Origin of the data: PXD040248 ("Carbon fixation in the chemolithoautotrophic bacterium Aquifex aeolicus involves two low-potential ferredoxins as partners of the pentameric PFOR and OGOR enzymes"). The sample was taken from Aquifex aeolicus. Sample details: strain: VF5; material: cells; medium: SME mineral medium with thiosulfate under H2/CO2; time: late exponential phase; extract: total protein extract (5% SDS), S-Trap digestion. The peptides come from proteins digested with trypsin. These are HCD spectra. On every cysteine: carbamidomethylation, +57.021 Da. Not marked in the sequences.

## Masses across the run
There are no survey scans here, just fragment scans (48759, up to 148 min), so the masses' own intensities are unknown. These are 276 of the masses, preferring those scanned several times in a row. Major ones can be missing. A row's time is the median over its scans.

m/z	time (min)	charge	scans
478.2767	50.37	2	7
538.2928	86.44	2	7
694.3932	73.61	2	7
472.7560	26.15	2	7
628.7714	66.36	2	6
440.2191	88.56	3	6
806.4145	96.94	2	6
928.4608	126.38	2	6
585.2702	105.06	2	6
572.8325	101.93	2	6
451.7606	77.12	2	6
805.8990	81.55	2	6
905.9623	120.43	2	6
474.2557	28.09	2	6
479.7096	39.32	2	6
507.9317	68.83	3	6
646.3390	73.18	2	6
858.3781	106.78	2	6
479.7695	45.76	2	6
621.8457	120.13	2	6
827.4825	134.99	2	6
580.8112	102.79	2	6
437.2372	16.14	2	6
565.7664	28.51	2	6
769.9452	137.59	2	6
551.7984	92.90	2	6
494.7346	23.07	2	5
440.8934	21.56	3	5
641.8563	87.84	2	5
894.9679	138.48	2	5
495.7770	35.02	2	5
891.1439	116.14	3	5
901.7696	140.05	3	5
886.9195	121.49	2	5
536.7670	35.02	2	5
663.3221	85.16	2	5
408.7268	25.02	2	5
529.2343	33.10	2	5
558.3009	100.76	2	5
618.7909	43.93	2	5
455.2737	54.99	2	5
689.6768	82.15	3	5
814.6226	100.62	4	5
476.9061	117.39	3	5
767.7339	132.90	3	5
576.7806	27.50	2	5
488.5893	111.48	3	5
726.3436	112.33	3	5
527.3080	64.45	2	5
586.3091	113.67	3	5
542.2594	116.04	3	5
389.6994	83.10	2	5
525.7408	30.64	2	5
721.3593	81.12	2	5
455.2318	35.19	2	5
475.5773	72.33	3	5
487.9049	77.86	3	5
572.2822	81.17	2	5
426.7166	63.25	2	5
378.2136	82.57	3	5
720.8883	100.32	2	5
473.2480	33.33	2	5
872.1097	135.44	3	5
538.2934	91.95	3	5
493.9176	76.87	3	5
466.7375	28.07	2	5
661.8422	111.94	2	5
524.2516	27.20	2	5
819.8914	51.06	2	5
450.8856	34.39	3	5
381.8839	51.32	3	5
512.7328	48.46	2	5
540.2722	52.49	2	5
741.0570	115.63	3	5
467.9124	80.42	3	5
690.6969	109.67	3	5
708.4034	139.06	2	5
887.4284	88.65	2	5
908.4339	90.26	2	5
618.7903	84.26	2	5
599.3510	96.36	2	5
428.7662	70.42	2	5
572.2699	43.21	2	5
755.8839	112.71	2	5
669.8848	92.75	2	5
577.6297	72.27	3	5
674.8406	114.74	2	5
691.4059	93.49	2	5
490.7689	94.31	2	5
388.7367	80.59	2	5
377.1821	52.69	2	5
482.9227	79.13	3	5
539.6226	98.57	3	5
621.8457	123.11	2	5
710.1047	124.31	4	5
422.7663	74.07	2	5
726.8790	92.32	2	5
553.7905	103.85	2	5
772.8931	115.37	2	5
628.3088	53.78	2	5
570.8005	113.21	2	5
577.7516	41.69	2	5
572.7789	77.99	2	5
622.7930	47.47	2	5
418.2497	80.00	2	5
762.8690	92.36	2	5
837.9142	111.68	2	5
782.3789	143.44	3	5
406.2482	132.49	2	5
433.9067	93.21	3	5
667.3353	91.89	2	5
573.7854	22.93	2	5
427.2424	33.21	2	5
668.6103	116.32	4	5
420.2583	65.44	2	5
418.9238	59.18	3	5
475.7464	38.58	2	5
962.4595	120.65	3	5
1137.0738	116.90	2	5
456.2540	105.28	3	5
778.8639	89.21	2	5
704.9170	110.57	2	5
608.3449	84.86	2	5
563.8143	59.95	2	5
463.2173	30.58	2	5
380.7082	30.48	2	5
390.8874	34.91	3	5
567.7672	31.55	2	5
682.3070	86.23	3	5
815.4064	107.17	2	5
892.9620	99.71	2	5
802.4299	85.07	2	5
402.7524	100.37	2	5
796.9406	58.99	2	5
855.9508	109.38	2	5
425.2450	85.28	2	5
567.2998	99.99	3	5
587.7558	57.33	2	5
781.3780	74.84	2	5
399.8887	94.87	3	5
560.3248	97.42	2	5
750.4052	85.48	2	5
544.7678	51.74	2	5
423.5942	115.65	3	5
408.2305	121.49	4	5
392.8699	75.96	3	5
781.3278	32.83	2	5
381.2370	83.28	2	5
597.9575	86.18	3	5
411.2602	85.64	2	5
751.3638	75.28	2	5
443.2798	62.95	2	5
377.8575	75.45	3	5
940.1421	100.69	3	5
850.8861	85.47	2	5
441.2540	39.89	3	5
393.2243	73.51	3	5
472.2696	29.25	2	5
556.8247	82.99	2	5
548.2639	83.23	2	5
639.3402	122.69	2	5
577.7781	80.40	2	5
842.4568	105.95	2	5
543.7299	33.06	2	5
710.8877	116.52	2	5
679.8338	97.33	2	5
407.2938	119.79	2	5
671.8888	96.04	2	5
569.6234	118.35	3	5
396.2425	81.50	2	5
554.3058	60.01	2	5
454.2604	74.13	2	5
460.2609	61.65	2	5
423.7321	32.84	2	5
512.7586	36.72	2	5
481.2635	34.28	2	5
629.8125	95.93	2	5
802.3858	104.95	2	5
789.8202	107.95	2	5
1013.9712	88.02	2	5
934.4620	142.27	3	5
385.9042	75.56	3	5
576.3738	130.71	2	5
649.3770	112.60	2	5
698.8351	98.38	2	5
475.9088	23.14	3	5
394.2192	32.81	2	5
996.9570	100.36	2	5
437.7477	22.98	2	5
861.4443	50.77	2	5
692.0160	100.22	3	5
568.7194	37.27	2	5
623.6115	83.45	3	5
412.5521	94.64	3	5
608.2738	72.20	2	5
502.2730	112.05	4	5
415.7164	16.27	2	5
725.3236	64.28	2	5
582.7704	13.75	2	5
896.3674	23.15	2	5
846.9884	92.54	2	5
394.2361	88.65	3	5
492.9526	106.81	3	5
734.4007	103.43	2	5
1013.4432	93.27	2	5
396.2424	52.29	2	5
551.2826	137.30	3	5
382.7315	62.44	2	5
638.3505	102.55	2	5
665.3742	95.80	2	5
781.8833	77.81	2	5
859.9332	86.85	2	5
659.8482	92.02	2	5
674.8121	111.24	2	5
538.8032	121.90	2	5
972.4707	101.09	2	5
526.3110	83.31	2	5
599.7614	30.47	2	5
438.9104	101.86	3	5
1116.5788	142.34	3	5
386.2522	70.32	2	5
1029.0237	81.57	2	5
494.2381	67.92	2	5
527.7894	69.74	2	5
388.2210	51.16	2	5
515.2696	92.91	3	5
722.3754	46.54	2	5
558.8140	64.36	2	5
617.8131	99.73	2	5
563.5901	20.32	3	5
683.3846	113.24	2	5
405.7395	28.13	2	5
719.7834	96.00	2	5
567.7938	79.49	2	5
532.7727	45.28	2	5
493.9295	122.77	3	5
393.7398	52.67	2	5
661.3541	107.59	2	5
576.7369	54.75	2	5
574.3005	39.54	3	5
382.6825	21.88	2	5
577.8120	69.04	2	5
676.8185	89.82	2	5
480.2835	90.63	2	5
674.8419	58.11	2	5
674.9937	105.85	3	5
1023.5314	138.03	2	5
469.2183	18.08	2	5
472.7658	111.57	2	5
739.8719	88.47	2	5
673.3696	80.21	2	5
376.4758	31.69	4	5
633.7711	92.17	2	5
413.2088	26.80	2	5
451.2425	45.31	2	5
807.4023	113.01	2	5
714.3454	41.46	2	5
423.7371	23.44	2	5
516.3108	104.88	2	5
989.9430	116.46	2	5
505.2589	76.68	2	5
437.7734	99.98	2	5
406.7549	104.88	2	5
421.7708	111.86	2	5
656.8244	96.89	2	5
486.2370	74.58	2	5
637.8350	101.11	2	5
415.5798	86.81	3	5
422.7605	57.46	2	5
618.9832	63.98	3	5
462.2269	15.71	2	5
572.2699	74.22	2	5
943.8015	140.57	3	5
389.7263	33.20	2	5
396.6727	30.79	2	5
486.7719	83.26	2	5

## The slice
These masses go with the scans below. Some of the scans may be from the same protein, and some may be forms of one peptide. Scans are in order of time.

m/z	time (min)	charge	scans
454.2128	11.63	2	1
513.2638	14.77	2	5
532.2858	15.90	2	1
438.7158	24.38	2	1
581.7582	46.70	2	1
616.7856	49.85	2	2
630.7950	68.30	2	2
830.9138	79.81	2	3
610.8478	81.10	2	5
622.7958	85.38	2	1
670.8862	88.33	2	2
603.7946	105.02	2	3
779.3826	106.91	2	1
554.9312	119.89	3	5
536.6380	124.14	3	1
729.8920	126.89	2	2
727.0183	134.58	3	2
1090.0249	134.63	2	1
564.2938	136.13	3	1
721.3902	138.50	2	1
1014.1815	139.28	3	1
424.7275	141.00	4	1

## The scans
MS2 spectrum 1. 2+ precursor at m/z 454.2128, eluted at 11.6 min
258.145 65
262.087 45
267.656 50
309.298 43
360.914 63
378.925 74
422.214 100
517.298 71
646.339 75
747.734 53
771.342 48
Fragment annotation: 517.298 (y4+) | 646.339 (y5+) | 262.087 (b2+) | 258.145 (y2-NH3+) | 422.214 (parent-CH4SO++)
Matches:
  M[Oxidation]NEELQK [leaning, 75%]
Protein: N5-carboxyaminoimidazole ribonucleotide mutase (purE, O67239), if the peptide is right

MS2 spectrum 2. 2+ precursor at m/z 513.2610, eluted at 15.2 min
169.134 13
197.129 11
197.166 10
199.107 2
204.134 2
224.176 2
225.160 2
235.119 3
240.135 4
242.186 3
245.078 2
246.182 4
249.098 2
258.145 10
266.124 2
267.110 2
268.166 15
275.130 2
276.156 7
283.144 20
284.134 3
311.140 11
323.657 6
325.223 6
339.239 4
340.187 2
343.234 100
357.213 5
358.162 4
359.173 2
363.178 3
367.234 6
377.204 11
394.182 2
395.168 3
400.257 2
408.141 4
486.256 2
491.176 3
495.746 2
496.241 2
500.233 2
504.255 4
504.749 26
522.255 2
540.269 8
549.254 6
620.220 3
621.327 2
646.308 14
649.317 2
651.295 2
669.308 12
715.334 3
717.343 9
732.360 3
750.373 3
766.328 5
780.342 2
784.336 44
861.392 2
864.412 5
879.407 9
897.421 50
Fragment annotation: 276.156 (y2+) | 377.204 (y3+) | 540.269 (y4+) | 669.308 (y5+) | 784.336 (y6+) | 897.421 (y7+) | 242.186 (b2+) | 357.213 (b3+) | 486.256 (b4+) | 649.317 (b5+) | 750.373 (b6+) | 879.407 (b7+) | 258.145 (y2-H2O+) | 522.255 (y4-H2O+) | 651.295 (y5-H2O+) | 766.328 (y6-H2O+) | 224.176 (b2-H2O+) | 225.160 (b2-NH3+) | 340.187 (b3-NH3+) | 235.119 (b4-NH3++) | 732.360 (b6-H2O+) | 861.392 (b7-H2O+) | 621.327 (a5+) | 504.255 (parent-H2O++) | 504.749 (parent-NH3++) | 245.078 (internal-DE) | 358.162 (internal-LDE) | 408.141 (internal-DEY)
Matches:
  KLDEYTEK [confident, 99%]
Protein: N5-carboxyaminoimidazole ribonucleotide mutase (purE, O67239)

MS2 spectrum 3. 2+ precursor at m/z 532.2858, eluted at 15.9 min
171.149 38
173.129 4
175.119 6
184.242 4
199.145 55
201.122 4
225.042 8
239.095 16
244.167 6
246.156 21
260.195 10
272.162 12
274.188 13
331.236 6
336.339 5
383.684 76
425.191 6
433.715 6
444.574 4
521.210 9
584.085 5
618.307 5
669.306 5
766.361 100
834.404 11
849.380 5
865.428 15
Fragment annotation: 175.119 (y1+) | 246.156 (y2+) | 669.306 (y6+) | 766.361 (y7+) | 383.684 (y7++) | 865.428 (y8+) | 199.145 (b2+) | 171.149 (a2+) | 521.210 (internal-PGNHD)
Matches:
  VVVPGNHDAR [confident, 99%]
Protein: Calcineurin-like phosphoesterase domain-containing protein (aq_684, O66909)

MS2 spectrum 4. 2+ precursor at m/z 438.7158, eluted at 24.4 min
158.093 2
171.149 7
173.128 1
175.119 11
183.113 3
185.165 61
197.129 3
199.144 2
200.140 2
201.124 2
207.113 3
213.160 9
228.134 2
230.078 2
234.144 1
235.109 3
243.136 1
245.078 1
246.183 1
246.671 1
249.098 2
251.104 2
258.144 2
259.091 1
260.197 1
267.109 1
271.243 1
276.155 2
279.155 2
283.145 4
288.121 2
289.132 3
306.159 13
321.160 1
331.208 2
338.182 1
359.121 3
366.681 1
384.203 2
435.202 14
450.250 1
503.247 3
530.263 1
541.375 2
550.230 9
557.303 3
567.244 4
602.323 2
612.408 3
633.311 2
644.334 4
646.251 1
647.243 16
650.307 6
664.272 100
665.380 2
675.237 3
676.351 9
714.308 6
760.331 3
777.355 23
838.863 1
Fragment annotation: 175.119 (y1+) | 306.159 (y2+) | 435.202 (y3+) | 550.230 (y4+) | 664.272 (y5+) | 777.355 (y6+) | 213.160 (b2+) | 158.093 (y1-NH3+) | 289.132 (y2-NH3+) | 647.243 (y5-NH3+) | 760.331 (y6-NH3+) | 185.165 (a2+) | 200.140 (internal-IN-CO) | 228.134 (internal-IN) | 230.078 (internal-ND) | 245.078 (internal-DE) | 359.121 (internal-NDE)
Matches:
  VINDEMR [confident, 99%]
Protein: Ferritin/DPS domain-containing protein (aq_331, O66666)

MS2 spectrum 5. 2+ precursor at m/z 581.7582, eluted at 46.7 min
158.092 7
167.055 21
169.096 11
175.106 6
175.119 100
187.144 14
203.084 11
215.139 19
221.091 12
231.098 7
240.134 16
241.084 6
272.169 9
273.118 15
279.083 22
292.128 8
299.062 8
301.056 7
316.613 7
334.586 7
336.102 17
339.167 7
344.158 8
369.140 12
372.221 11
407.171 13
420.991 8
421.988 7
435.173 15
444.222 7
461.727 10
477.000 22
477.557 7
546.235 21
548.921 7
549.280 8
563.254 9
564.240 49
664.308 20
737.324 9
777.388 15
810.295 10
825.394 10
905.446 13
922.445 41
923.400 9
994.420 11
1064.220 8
Fragment annotation: none
Matches: no confident match

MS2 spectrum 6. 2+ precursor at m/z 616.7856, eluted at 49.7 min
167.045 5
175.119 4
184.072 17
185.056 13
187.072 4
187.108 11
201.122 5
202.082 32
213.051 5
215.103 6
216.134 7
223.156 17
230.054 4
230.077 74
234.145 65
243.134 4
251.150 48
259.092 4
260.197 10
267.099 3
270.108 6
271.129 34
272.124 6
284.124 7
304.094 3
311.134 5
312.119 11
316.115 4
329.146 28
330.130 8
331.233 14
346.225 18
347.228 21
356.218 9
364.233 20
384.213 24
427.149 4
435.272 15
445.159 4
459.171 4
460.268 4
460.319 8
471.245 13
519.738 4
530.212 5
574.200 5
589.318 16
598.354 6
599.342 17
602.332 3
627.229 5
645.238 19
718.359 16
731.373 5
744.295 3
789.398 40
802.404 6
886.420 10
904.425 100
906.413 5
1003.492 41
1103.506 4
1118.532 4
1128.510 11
Fragment annotation: 260.197 (y2+) | 331.233 (y3+) | 589.318 (y5+) | 718.359 (y6+) | 789.398 (y7+) | 904.425 (y8+) | 1003.492 (y9+) | 230.077 (b2+) | 329.146 (b3+) | 886.420 (y8-H2O+) | 213.051 (b2-NH3+) | 311.134 (b3-H2O+) | 312.119 (b3-NH3+) | 427.149 (b4-NH3+) | 627.229 (b6-NH3+) | 202.082 (a2+) | 187.072 (internal-DA) | 187.108 (internal-DV-CO) | 215.103 (internal-DV) | 259.092 (internal-EE) | 316.115 (internal-DAE) | 330.130 (internal-DVD) | 445.159 (internal-DAEE) | 459.171 (internal-AEEE)
Matches:
  NDVDAEEEAIK [confident, 99%]
Protein: Ferritin/DPS domain-containing protein (aq_331, O66666)

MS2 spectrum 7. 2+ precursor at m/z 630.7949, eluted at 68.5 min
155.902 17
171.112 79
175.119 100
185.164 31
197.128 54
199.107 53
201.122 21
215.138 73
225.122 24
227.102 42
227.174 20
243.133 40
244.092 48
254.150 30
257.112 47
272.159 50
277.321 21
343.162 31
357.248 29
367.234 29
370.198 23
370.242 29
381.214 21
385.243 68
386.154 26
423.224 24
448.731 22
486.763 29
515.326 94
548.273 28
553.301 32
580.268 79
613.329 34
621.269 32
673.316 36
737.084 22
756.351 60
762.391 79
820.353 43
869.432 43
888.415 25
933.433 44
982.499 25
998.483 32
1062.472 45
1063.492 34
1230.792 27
Fragment annotation: 381.214 (y3+) | 673.316 (y5+) | 820.353 (y6+) | 933.433 (y7+) | 1062.472 (y8+) | 580.268 (y9++) | 199.107 (b2+) | 201.122 (y2-NH3+) | 756.351 (y6-CH4SO+) | 869.432 (y7-CH4SO+) | 998.483 (y8-CH4SO+) | 548.273 (y9-CH4SO++) | 423.224 (b4-H2O+) | 171.112 (a2+)
Matches:
  TPELM[Oxidation]YEYAK [confident, 99%]
Protein: N5-carboxyaminoimidazole ribonucleotide mutase (purE, O67239)

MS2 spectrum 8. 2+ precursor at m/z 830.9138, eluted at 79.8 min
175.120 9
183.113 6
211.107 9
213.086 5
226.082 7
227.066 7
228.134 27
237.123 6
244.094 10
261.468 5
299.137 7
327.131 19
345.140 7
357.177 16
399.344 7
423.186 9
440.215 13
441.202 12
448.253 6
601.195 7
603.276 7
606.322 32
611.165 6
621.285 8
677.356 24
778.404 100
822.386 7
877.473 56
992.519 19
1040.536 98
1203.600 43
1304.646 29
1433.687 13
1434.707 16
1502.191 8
Fragment annotation: 175.120 (y1+) | 448.253 (y4+) | 606.322 (y6+) | 677.356 (y7+) | 778.404 (y8+) | 877.473 (y9+) | 1040.536 (y10+) | 1203.600 (y11+) | 1304.646 (y12+) | 1433.687 (y13+) | 228.134 (b2+) | 357.177 (b3+) | 621.285 (b5+) | 211.107 (b2-NH3+) | 440.215 (b4-H2O+) | 441.202 (b4-NH3+) | 603.276 (b5-H2O+) | 226.082 (internal-NE-H2O) | 244.094 (internal-NE) | 327.131 (internal-NET-H2O) | 345.140 (internal-NET)
Matches:
  LNETYYVTAGTATTR [confident, 99%]
Protein: Calcineurin-like phosphoesterase domain-containing protein (aq_684, O66909)

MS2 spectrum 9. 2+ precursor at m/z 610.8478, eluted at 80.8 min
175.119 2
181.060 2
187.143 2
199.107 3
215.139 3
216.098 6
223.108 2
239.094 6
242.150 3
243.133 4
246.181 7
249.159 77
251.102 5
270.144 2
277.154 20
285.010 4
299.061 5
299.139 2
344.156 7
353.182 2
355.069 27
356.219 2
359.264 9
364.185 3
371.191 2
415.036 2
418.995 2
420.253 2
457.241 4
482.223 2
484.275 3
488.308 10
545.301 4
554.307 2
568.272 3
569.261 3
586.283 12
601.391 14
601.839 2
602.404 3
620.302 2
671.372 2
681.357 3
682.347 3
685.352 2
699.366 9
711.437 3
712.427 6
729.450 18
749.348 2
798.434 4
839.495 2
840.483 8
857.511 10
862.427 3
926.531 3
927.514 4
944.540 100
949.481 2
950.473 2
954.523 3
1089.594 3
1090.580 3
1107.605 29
Fragment annotation: 246.181 (y2+) | 359.264 (y3+) | 488.308 (y4+) | 601.391 (y5+) | 729.450 (y6+) | 857.511 (y7+) | 944.540 (y8+) | 1107.605 (y9+) | 554.307 (y9++) | 277.154 (b2+) | 364.185 (b3+) | 620.302 (b5+) | 862.427 (b7+) | 711.437 (y6-H2O+) | 712.427 (y6-NH3+) | 356.219 (y6-H2O++) | 839.495 (y7-H2O+) | 840.483 (y7-NH3+) | 420.253 (y7-H2O++) | 926.531 (y8-H2O+) | 927.514 (y8-NH3+) | 1089.594 (y9-H2O+) | 1090.580 (y9-NH3+) | 545.301 (y9-H2O++) | 249.159 (a2+) | 601.839 (parent-H2O++) | 215.139 (internal-LE-CO) | 216.098 (internal-SQ) | 223.108 (internal-YS-CO) | 242.150 (internal-QL) | 243.133 (internal-LE) | 251.102 (internal-YS) | 344.156 (internal-SQQ) | 353.182 (internal-QLE-H2O) | 371.191 (internal-QLE) | 457.241 (internal-SQQL) | 484.275 (internal-QLEI)
Matches:
  IYSQQLEIVK [confident, 99%]
Protein: Ferritin/DPS domain-containing protein (aq_331, O66666)

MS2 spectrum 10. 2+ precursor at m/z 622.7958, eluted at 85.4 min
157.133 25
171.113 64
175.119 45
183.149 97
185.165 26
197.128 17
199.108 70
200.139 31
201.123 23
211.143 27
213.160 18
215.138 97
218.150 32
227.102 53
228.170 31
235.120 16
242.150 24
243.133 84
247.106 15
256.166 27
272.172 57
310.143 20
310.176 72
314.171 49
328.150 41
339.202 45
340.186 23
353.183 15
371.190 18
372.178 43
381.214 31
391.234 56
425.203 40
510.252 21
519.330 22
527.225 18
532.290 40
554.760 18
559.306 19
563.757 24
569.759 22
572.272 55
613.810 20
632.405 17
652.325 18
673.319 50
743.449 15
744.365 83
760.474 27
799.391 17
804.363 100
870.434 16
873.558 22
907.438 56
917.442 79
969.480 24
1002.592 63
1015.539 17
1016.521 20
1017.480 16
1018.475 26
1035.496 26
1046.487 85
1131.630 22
Compared with scan 7, the neutral mass is about 16.00 Da lighter. Shared peaks include scan 7's b2+, y3+ and y5+. Shifted by that mass: scan 7's y6+ to 804.363, y7+ to 917.442, y8+ to 1046.487.
Fragment annotation: 218.150 (y2+) | 381.214 (y3+) | 510.252 (y4+) | 673.319 (y5+) | 804.363 (y6+) | 917.442 (y7+) | 1046.487 (y8+) | 199.108 (b2+) | 328.150 (b3+) | 572.272 (b5+) | 200.139 (y2-H2O+) | 201.123 (y2-NH3+) | 563.757 (y9-NH3++) | 310.143 (b3-H2O+) | 171.113 (a2+) | 340.186 (internal-PEL)
Matches:
  TPELMYEYAK [confident, 99%]
Protein: N5-carboxyaminoimidazole ribonucleotide mutase (purE, O67239)
Further peaks fit a co-eluting peptide: LEEIQLKPFK [z=2] - 243.133 (b2+) | 372.178 (b3+) | 391.234 (y3+) | 519.330 (y4+) | 760.474 (y6+) | 873.558 (y7+) | 1002.592 (y8+)

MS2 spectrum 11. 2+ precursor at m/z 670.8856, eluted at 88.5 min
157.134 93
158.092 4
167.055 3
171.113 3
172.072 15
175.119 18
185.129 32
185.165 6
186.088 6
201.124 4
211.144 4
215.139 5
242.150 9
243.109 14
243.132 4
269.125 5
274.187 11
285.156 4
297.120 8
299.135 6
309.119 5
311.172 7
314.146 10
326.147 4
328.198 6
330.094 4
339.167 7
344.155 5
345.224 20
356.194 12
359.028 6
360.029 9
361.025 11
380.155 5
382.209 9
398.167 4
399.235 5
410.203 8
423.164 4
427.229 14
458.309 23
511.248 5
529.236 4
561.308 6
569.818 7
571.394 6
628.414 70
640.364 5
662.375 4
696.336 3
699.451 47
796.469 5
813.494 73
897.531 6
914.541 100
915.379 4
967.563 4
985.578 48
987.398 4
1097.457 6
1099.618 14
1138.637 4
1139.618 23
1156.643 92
Fragment annotation: 175.119 (y1+) | 274.187 (y2+) | 345.224 (y3+) | 458.309 (y4+) | 571.394 (y5+) | 628.414 (y6+) | 699.451 (y7+) | 813.494 (y8+) | 914.541 (y9+) | 985.578 (y10+) | 1099.618 (y11+) | 1156.643 (y12+) | 185.129 (b2+) | 242.150 (b3+) | 356.194 (b4+) | 427.229 (b5+) | 158.092 (y1-NH3+) | 328.198 (y3-NH3+) | 796.469 (y8-NH3+) | 967.563 (y10-H2O+) | 1138.637 (y12-H2O+) | 1139.618 (y12-NH3+) | 569.818 (y12-H2O++) | 339.167 (b4-NH3+) | 410.203 (b5-NH3+) | 511.248 (b6-NH3+) | 696.336 (b8-NH3+) | 157.134 (a2+) | 399.235 (a5+) | 662.375 (parent-NH3++) | 171.113 (internal-IG) | 172.072 (internal-GN) | 186.088 (internal-NA) | 243.109 (internal-GNA) | 285.156 (internal-IGN) | 344.155 (internal-GNAT)
Matches:
  AIGNATNAGLLAVR [confident, 99%]
Protein: N5-carboxyaminoimidazole ribonucleotide mutase (purE, O67239)

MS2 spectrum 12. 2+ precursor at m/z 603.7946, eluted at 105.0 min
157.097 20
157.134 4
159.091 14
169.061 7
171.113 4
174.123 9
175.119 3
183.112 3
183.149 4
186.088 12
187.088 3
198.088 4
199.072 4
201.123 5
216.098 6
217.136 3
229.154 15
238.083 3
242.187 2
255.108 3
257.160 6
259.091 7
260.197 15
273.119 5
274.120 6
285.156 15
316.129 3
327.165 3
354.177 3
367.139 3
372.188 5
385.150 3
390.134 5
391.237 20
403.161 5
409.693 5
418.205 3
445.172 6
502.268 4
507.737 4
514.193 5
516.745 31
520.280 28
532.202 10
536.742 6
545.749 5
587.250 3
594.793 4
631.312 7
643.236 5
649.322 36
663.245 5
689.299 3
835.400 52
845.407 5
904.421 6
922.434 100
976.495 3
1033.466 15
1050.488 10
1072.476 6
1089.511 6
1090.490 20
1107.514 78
Fragment annotation: 260.197 (y2+) | 391.237 (y3+) | 520.280 (y4+) | 649.322 (y5+) | 835.400 (y6+) | 418.205 (y6++) | 922.434 (y7+) | 1050.488 (y8+) | 1107.514 (y9+) | 157.097 (b2+) | 285.156 (b3+) | 372.188 (b4+) | 242.187 (y2-H2O+) | 502.268 (y4-H2O+) | 631.312 (y5-H2O+) | 409.693 (y6-NH3++) | 904.421 (y7-H2O+) | 1033.466 (y8-NH3+) | 516.745 (y8-H2O++) | 1089.511 (y9-H2O+) | 1090.490 (y9-NH3+) | 545.749 (y9-NH3++) | 354.177 (b4-H2O+) | 257.160 (a3+) | 594.793 (parent-H2O++) | 186.088 (internal-GQ) | 198.088 (internal-QS-H2O) | 216.098 (internal-QS) | 255.108 (internal-GQS-H2O) | 259.091 (internal-EE) | 273.119 (internal-GQS) | 274.120 (internal-SW) | 316.129 (internal-WE) | 385.150 (internal-SWE-H2O) | 390.134 (internal-EEM) | 403.161 (internal-SWE) | 445.172 (internal-WEE) | 532.202 (internal-SWEE) | 159.091 (immonium W)
Matches:
  VGQSWEEMLK [confident, 99%]
Protein: Ferritin/DPS domain-containing protein (aq_331, O66666)

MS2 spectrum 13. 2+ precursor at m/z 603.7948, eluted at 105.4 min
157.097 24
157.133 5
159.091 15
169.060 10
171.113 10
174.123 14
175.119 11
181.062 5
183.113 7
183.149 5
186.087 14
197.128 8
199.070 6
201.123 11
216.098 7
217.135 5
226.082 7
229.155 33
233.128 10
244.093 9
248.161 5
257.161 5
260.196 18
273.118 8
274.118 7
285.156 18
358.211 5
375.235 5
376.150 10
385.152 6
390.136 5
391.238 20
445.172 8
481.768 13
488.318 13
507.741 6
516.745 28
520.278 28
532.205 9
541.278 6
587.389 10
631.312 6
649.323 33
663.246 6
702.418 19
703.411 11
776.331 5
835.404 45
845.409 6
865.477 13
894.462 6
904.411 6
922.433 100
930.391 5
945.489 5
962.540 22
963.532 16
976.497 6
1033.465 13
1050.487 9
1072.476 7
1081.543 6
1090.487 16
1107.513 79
Same precursor as scan 12 and at about the same time. Shared peaks include that scan's y2+, y3+, y4+, y5+, y6+, y7+, y8+ and y9+.
Fragment annotation: 260.196 (y2+) | 391.238 (y3+) | 520.278 (y4+) | 649.323 (y5+) | 835.404 (y6+) | 922.433 (y7+) | 1050.487 (y8+) | 1107.513 (y9+) | 157.097 (b2+) | 285.156 (b3+) | 631.312 (y5-H2O+) | 1033.465 (y8-NH3+) | 516.745 (y8-H2O++) | 1090.487 (y9-NH3+) | 257.161 (a3+) | 186.087 (internal-GQ) | 216.098 (internal-QS) | 273.118 (internal-GQS) | 274.118 (internal-SW) | 390.136 (internal-EEM) | 445.172 (internal-WEE) | 532.205 (internal-SWEE) | 159.091 (immonium W)
Matches:
  VGQSWEEMLK [confident, 99%]
Protein: Ferritin/DPS domain-containing protein (aq_331, O66666)
Further peaks fit a co-eluting peptide: ENPYDVLISR [z=2] - 175.119 (y1+) | 244.093 (b2+) | 375.235 (y3+) | 488.318 (y4+) | 587.389 (y5+) | 702.418 (y6+) | 865.477 (y7+)

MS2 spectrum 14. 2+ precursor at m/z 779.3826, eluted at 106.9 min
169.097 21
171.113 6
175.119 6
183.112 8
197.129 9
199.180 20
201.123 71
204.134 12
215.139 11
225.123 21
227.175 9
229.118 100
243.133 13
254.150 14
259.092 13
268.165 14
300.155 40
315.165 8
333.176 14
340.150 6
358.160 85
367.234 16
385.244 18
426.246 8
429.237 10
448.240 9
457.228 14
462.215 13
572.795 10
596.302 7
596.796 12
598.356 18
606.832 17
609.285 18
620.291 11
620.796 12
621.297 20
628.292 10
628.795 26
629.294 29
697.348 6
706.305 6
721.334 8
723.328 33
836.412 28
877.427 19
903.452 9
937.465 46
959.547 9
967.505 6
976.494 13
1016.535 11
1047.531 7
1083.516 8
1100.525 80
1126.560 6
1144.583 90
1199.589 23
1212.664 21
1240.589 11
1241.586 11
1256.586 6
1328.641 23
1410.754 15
Fragment annotation: 204.134 (y2+) | 333.176 (y3+) | 462.215 (y4+) | 609.285 (y5+) | 723.328 (y6+) | 836.412 (y7+) | 937.465 (y8+) | 1100.525 (y9+) | 1199.589 (y10+) | 1328.641 (y11+) | 229.118 (b2+) | 358.160 (b3+) | 457.228 (b4+) | 620.291 (b5+) | 721.334 (b6+) | 315.165 (y3-H2O+) | 706.305 (y6-NH3+) | 340.150 (b3-H2O+) | 201.123 (a2+) | 197.129 (internal-TL-H2O) | 215.139 (internal-TL) | 259.092 (internal-EE) | 621.297 (b5+ 13C)
Matches:
  VEEVYTLNFEEGK isolated at M+1 [confident, 99%]
Protein: Calcineurin-like phosphoesterase domain-containing protein (aq_684, O66909)

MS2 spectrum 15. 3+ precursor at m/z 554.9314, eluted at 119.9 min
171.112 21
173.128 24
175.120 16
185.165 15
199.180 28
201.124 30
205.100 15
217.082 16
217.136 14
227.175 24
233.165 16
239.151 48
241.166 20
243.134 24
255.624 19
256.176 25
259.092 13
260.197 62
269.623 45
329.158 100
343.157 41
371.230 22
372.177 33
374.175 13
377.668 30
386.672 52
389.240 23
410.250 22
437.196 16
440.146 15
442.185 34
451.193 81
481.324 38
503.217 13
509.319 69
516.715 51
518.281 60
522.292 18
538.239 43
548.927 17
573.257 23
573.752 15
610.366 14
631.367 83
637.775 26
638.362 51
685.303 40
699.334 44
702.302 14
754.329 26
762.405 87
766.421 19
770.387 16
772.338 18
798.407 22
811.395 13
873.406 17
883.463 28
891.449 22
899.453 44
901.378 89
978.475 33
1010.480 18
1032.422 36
Fragment annotation: 260.197 (y2+) | 389.240 (y3+) | 518.281 (y4+) | 631.367 (y5+) | 762.405 (y6+) | 891.449 (y7+) | 978.475 (y8+) | 205.100 (b3++) | 538.239 (b4+) | 269.623 (b4++) | 685.303 (b5+) | 343.157 (b5++) | 772.338 (b6+) | 386.672 (b6++) | 901.378 (b7+) | 451.193 (b7++) | 1032.422 (b8+) | 516.715 (b8++) | 573.257 (b9++) | 637.775 (b10++) | 702.302 (b11++) | 371.230 (y3-H2O+) | 754.329 (b6-H2O+) | 377.668 (b6-H2O++) | 442.185 (b7-H2O++) | 548.927 (parent-H2O+++) | 217.082 (internal-SE) | 243.134 (internal-LE) | 259.092 (internal-EE) | 372.177 (internal-LEE) | 374.175 (internal-EML) | 503.217 (internal-EMLE)
Matches:
  HRDEFSEMLEELK [confident, 99%]
Protein: Ferritin/DPS domain-containing protein (aq_331, O66666)

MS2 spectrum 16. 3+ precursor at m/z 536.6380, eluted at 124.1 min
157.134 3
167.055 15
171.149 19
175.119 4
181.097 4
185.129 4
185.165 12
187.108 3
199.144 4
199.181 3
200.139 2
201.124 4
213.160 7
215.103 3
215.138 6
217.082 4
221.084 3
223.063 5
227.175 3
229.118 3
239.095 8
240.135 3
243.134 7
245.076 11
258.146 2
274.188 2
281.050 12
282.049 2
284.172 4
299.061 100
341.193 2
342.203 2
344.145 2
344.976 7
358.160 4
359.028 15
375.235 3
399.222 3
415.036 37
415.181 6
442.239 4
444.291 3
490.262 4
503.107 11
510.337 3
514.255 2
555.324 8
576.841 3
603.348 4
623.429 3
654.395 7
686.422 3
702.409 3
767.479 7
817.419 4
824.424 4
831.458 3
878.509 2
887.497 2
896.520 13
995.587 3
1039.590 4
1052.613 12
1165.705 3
Fragment annotation: 284.172 (y2+) | 341.193 (y3+) | 442.239 (y4+) | 555.324 (y5+) | 654.395 (y6+) | 767.479 (y7+) | 896.520 (y8+) | 995.587 (y9+) | 1052.613 (y10+) | 1165.705 (y11+) | 199.144 (b2+) | 375.235 (y7-H2O++) | 878.509 (y8-H2O+) | 171.149 (a2+)
Matches:
  VVDELGVELVLTGHK [confident, 99%]
Protein: Calcineurin-like phosphoesterase domain-containing protein (aq_684, O66909)

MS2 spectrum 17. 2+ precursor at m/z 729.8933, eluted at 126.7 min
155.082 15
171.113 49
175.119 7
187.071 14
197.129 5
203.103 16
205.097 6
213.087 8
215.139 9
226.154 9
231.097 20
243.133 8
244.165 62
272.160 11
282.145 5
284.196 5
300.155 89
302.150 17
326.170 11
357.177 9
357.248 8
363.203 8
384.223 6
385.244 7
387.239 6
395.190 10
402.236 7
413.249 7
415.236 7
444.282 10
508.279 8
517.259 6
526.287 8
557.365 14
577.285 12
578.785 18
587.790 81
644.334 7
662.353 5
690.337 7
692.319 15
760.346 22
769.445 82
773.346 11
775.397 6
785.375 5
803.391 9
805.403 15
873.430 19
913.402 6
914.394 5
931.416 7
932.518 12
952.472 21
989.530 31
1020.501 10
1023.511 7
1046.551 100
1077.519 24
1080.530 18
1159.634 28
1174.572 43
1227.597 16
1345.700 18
Fragment annotation: 244.165 (y2+) | 357.248 (y3+) | 444.282 (y4+) | 557.365 (y5+) | 769.445 (y7+) | 989.530 (y9+) | 1046.551 (y10+) | 1159.634 (y11+) | 1345.700 (y13+) | 171.113 (b2+) | 300.155 (b3+) | 226.154 (y2-H2O+) | 282.145 (b3-H2O+) | 272.160 (a3+) | 187.071 (internal-GE) | 213.087 (internal-PD) | 215.139 (internal-EL-CO) | 243.133 (internal-EL) | 326.170 (internal-PDL) | 357.177 (internal-GELG) | 526.287 (internal-PDLSL)
Matches:
  IGELGGYPDLSLPK [confident, 99%]
Protein: Ferritin/DPS domain-containing protein (aq_331, O66666)

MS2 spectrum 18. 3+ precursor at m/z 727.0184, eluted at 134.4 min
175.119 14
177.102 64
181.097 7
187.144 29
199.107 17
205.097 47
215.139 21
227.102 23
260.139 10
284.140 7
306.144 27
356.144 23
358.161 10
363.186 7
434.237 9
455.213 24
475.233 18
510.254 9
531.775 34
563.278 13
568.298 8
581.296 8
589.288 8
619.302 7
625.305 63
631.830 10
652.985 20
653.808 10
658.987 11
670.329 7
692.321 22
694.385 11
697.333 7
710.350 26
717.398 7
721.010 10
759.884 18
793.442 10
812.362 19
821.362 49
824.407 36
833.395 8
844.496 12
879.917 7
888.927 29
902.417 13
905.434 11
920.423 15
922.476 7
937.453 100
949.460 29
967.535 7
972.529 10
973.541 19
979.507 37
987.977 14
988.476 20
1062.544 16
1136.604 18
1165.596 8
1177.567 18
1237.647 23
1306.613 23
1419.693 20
Fragment annotation: 175.119 (y1+) | 434.237 (y4+) | 563.278 (y5+) | 692.321 (y6+) | 821.362 (y7+) | 949.460 (y8+) | 475.233 (y8++) | 1062.544 (y9+) | 531.775 (y9++) | 1177.567 (y10+) | 589.288 (y10++) | 1306.613 (y11+) | 653.808 (y11++) | 1419.693 (y12+) | 710.350 (y12++) | 759.884 (y13++) | 824.407 (y14++) | 888.927 (y15++) | 937.453 (y16++) | 625.305 (y16+++) | 987.977 (y17++) | 658.987 (y17+++) | 205.097 (b2+) | 306.144 (b3+) | 879.917 (y15-H2O++) | 177.102 (a2+) | 721.010 (parent-H2O+++) | 181.097 (internal-TP-H2O) | 199.107 (internal-TP) | 227.102 (internal-PE) | 356.144 (internal-PEE) | 358.161 (internal-EEV) | 455.213 (internal-PEEV) | 568.298 (internal-PEEVI) | 988.476 (y17++ 13C)
Matches:
  GFTPEEVIEDIKEEETASR [confident, 99%]
Protein: Ferritin/DPS domain-containing protein (aq_331, O66666)

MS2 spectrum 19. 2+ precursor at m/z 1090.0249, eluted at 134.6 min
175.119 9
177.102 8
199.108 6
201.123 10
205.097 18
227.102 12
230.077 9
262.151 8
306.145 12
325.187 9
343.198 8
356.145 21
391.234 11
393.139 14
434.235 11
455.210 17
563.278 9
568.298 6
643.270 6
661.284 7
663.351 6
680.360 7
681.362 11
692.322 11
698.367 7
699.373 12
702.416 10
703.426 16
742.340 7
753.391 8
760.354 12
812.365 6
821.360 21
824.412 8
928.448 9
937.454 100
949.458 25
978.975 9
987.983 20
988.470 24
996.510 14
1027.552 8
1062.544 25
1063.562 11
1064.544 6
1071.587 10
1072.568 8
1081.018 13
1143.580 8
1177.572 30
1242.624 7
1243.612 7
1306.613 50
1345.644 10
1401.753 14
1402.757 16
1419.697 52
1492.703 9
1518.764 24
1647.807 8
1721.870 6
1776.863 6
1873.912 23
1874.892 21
Same neutral mass as scan 18, in a different charge state and at about the same time. The peaks in common include scan 18's y8+, y9+, y10+, y11+, y12+, y14++, y16++ and y17++.
Fragment annotation: 175.119 (y1+) | 262.151 (y2+) | 434.235 (y4+) | 563.278 (y5+) | 692.322 (y6+) | 821.360 (y7+) | 949.458 (y8+) | 1062.544 (y9+) | 1177.572 (y10+) | 1306.613 (y11+) | 1419.697 (y12+) | 1518.764 (y13+) | 1647.807 (y14+) | 824.412 (y14++) | 1776.863 (y15+) | 1873.912 (y16+) | 937.454 (y16++) | 987.983 (y17++) | 205.097 (b2+) | 306.145 (b3+) | 661.284 (b6+) | 760.354 (b7+) | 928.448 (y16-H2O++) | 978.975 (y17-H2O++) | 643.270 (b6-H2O+) | 742.340 (b7-H2O+) | 177.102 (a2+) | 1081.018 (parent-H2O++) | 199.108 (internal-TP) | 227.102 (internal-PE) | 356.145 (internal-PEE) | 568.298 (internal-PEEVI)
Matches:
  GFTPEEVIEDIKEEETASR [confident, 99%]
Protein: Ferritin/DPS domain-containing protein (aq_331, O66666)

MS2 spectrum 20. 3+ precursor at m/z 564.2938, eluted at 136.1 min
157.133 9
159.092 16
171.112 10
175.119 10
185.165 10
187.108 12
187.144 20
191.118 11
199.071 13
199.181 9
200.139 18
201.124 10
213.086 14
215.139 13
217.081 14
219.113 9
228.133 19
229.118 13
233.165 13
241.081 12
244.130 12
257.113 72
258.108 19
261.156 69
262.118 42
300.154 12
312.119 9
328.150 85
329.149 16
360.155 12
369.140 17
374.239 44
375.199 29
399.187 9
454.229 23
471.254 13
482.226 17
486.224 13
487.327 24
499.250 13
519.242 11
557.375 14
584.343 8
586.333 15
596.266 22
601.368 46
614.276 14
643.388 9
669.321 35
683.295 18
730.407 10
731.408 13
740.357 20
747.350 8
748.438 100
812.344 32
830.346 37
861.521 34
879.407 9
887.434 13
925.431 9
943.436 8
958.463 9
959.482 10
Fragment annotation: 261.156 (y2+) | 374.239 (y3+) | 487.327 (y4+) | 601.368 (y5+) | 748.438 (y6+) | 861.521 (y7+) | 258.108 (b2+) | 329.149 (b3+) | 499.250 (b5+) | 614.276 (b6+) | 830.346 (b8+) | 943.436 (b9+) | 244.130 (y2-NH3+) | 584.343 (y5-NH3+) | 731.408 (y6-NH3+) | 241.081 (b2-NH3+) | 312.119 (b3-NH3+) | 369.140 (b4-NH3+) | 482.226 (b5-NH3+) | 596.266 (b6-H2O+) | 683.295 (b7-H2O+) | 812.344 (b8-H2O+) | 925.431 (b9-H2O+) | 471.254 (a5+) | 171.112 (internal-GI) | 199.071 (internal-SE-H2O) | 200.139 (internal-NI-CO) | 201.124 (internal-ID-CO) | 217.081 (internal-SE) | 228.133 (internal-NI) | 229.118 (internal-ID) | 262.118 (internal-FN)
Matches:
  QEAGIDSEIFNILNK [confident, 99%]
Protein: Ferritin/DPS domain-containing protein (aq_331, O66666)
Further peaks fit a co-eluting peptide: LADEGFVAFAPDFYK [z=3] - 300.154 (b3+) | 669.321 (y5+) | 740.357 (y6+) | 887.434 (y7+) | 958.463 (y8+)

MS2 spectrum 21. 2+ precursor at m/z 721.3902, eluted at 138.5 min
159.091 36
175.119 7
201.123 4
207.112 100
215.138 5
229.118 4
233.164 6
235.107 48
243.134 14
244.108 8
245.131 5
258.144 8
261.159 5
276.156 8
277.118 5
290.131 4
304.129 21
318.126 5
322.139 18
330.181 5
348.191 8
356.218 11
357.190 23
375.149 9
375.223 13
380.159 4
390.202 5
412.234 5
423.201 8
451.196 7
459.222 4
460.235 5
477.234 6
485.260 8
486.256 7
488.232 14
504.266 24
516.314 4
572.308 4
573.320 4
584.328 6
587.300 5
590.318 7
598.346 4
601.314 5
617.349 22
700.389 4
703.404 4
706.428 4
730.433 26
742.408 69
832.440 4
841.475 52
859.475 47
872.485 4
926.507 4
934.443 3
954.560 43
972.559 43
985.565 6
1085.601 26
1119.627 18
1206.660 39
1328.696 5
Fragment annotation: 276.156 (y2+) | 375.223 (y3+) | 504.266 (y4+) | 617.349 (y5+) | 730.433 (y6+) | 859.475 (y7+) | 972.559 (y8+) | 1119.627 (y9+) | 1206.660 (y10+) | 235.107 (b2+) | 322.139 (b3+) | 258.144 (y2-H2O+) | 486.256 (y4-H2O+) | 304.129 (b3-H2O+) | 451.196 (b4-H2O+) | 207.112 (a2+) | 201.123 (internal-EV-CO) | 215.138 (internal-LE-CO) | 229.118 (internal-EV) | 233.164 (internal-FL-CO) | 243.134 (internal-LE) | 261.159 (internal-FL) | 330.181 (internal-SFL-H2O) | 348.191 (internal-SFL) | 356.218 (internal-LEL) | 390.202 (internal-FLE) | 477.234 (internal-SFLE) | 485.260 (internal-ELIE)
Matches:
  AYSFLELIEVEK isolated at M+1 [fairly confident, 90%]
Protein: Calcineurin-like phosphoesterase domain-containing protein (aq_684, O66909)

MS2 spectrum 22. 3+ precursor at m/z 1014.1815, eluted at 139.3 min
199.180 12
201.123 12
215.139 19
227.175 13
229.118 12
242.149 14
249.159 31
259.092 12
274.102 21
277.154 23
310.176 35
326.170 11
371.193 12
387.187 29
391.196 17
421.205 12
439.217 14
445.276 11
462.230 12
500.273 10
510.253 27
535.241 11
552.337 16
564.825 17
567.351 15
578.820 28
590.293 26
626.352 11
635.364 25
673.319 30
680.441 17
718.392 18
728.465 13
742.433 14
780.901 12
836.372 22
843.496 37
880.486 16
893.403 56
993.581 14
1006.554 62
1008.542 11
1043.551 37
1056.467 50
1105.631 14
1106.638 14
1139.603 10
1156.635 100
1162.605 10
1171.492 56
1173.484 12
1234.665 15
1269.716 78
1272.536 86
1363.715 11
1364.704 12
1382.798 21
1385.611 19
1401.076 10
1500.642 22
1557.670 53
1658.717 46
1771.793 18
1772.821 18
Fragment annotation: 310.176 (y2+) | 439.217 (y3+) | 510.253 (y4+) | 673.319 (y5+) | 836.372 (y6+) | 893.403 (y7+) | 1056.467 (y8+) | 1171.492 (y9+) | 1272.536 (y10+) | 1385.611 (y11+) | 1500.642 (y12+) | 1557.670 (y13+) | 1658.717 (y14+) | 1771.793 (y15+) | 277.154 (b2+) | 391.196 (b3+) | 462.230 (b4+) | 590.293 (b5+) | 718.392 (b6+) | 1043.551 (b9+) | 1156.635 (b10+) | 578.820 (b10++) | 1269.716 (b11+) | 635.364 (b11++) | 1382.798 (b12+) | 742.433 (b13++) | 421.205 (y3-H2O+) | 1139.603 (b10-NH3+) | 626.352 (b11-H2O++) | 249.159 (a2+) | 199.180 (internal-LL-CO) | 201.123 (internal-DL-CO) | 215.139 (internal-IT) | 227.175 (internal-LL) | 229.118 (internal-DL) | 274.102 (internal-TGD) | 326.170 (internal-PDL) | 387.187 (internal-ITGD) | 552.337 (internal-PDLLI)
Matches:
  YLNAQKPDLLIITGDLTDYGYYAEYK [confident, 99%]
Protein: Calcineurin-like phosphoesterase domain-containing protein (aq_684, O66909)

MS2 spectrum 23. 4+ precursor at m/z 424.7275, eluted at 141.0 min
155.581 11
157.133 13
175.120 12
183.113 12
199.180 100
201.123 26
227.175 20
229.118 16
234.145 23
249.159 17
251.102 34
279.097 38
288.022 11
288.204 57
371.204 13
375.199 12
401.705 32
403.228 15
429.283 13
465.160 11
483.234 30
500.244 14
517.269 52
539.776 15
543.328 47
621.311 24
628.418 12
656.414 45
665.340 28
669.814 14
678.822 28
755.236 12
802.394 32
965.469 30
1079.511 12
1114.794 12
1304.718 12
Fragment annotation: 234.145 (y2+) | 371.204 (y3+) | 665.340 (y5+) | 802.394 (y6+) | 401.705 (y6++) | 965.469 (y7+) | 483.234 (y7++) | 539.776 (y8++) | 621.311 (y9++) | 678.822 (y10++) | 227.175 (b2+) | 517.269 (b12+++) | 669.814 (y10-H2O++) | 199.180 (a2+) | 201.123 (internal-LD-CO) | 229.118 (internal-LD) | 251.102 (internal-DY-CO) | 279.097 (internal-DY)
Matches:
  LILDYLYHFFHSK [confident, 99%]
Protein: Ferritin/DPS domain-containing protein (aq_331, O66666)

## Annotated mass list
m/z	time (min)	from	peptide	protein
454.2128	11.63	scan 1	M[Oxidation]NEELQK (uncertain)	purE, if the peptide is right
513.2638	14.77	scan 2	KLDEYTEK	purE
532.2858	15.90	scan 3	VVVPGNHDAR	Calcineurin-like phosphoesterase domain-containing protein (O66909)
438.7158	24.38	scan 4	VINDEMR	Ferritin/DPS domain-containing protein (O66666)
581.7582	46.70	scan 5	unknown	-
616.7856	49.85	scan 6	NDVDAEEEAIK	Ferritin/DPS domain-containing protein (O66666)
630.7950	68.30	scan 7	TPELM[Oxidation]YEYAK	purE
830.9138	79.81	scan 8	LNETYYVTAGTATTR	Calcineurin-like phosphoesterase domain-containing protein (O66909)
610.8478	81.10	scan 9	IYSQQLEIVK	Ferritin/DPS domain-containing protein (O66666)
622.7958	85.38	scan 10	TPELMYEYAK	purE
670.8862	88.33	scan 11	AIGNATNAGLLAVR	purE
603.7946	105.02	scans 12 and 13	VGQSWEEMLK	Ferritin/DPS domain-containing protein (O66666)
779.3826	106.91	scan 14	VEEVYTLNFEEGK isolated at M+1	Calcineurin-like phosphoesterase domain-containing protein (O66909)
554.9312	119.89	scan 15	HRDEFSEMLEELK	Ferritin/DPS domain-containing protein (O66666)
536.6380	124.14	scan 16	VVDELGVELVLTGHK	Calcineurin-like phosphoesterase domain-containing protein (O66909)
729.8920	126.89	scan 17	IGELGGYPDLSLPK	Ferritin/DPS domain-containing protein (O66666)
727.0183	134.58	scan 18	GFTPEEVIEDIKEEETASR	Ferritin/DPS domain-containing protein (O66666)
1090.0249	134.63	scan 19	GFTPEEVIEDIKEEETASR	Ferritin/DPS domain-containing protein (O66666)
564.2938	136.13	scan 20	QEAGIDSEIFNILNK	Ferritin/DPS domain-containing protein (O66666)
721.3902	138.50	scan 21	AYSFLELIEVEK isolated at M+1	Calcineurin-like phosphoesterase domain-containing protein (O66909)
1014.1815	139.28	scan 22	YLNAQKPDLLIITGDLTDYGYYAEYK	Calcineurin-like phosphoesterase domain-containing protein (O66909)
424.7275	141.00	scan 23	LILDYLYHFFHSK	Ferritin/DPS domain-containing protein (O66666)

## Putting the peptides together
- Scans 2, 7, 10 and 11: 3 peptides of N5-carboxyaminoimidazole ribonucleotide mutase (purE, O67239). These scans cover residues 42-51, 115-128 and 140-147 of its 167 residues. Scan 1 may belong here too.
- Scans 3, 8, 14, 16, 21 and 22: 6 peptides of Calcineurin-like phosphoesterase domain-containing protein (aq_684, O66909). These scans cover residues 27-52, 54-65, 67-76, 166-180, 188-202 and 235-247 of its 249 residues.
- Scans 4, 6, 9, 12, 13, 15, 17, 18, 19, 20 and 23: 9 peptides of Ferritin/DPS domain-containing protein (aq_331, O66666). These scans cover residues 76-106, 117-136, 145-159, 167-179, 205-218 and 224-242 of its 293 residues.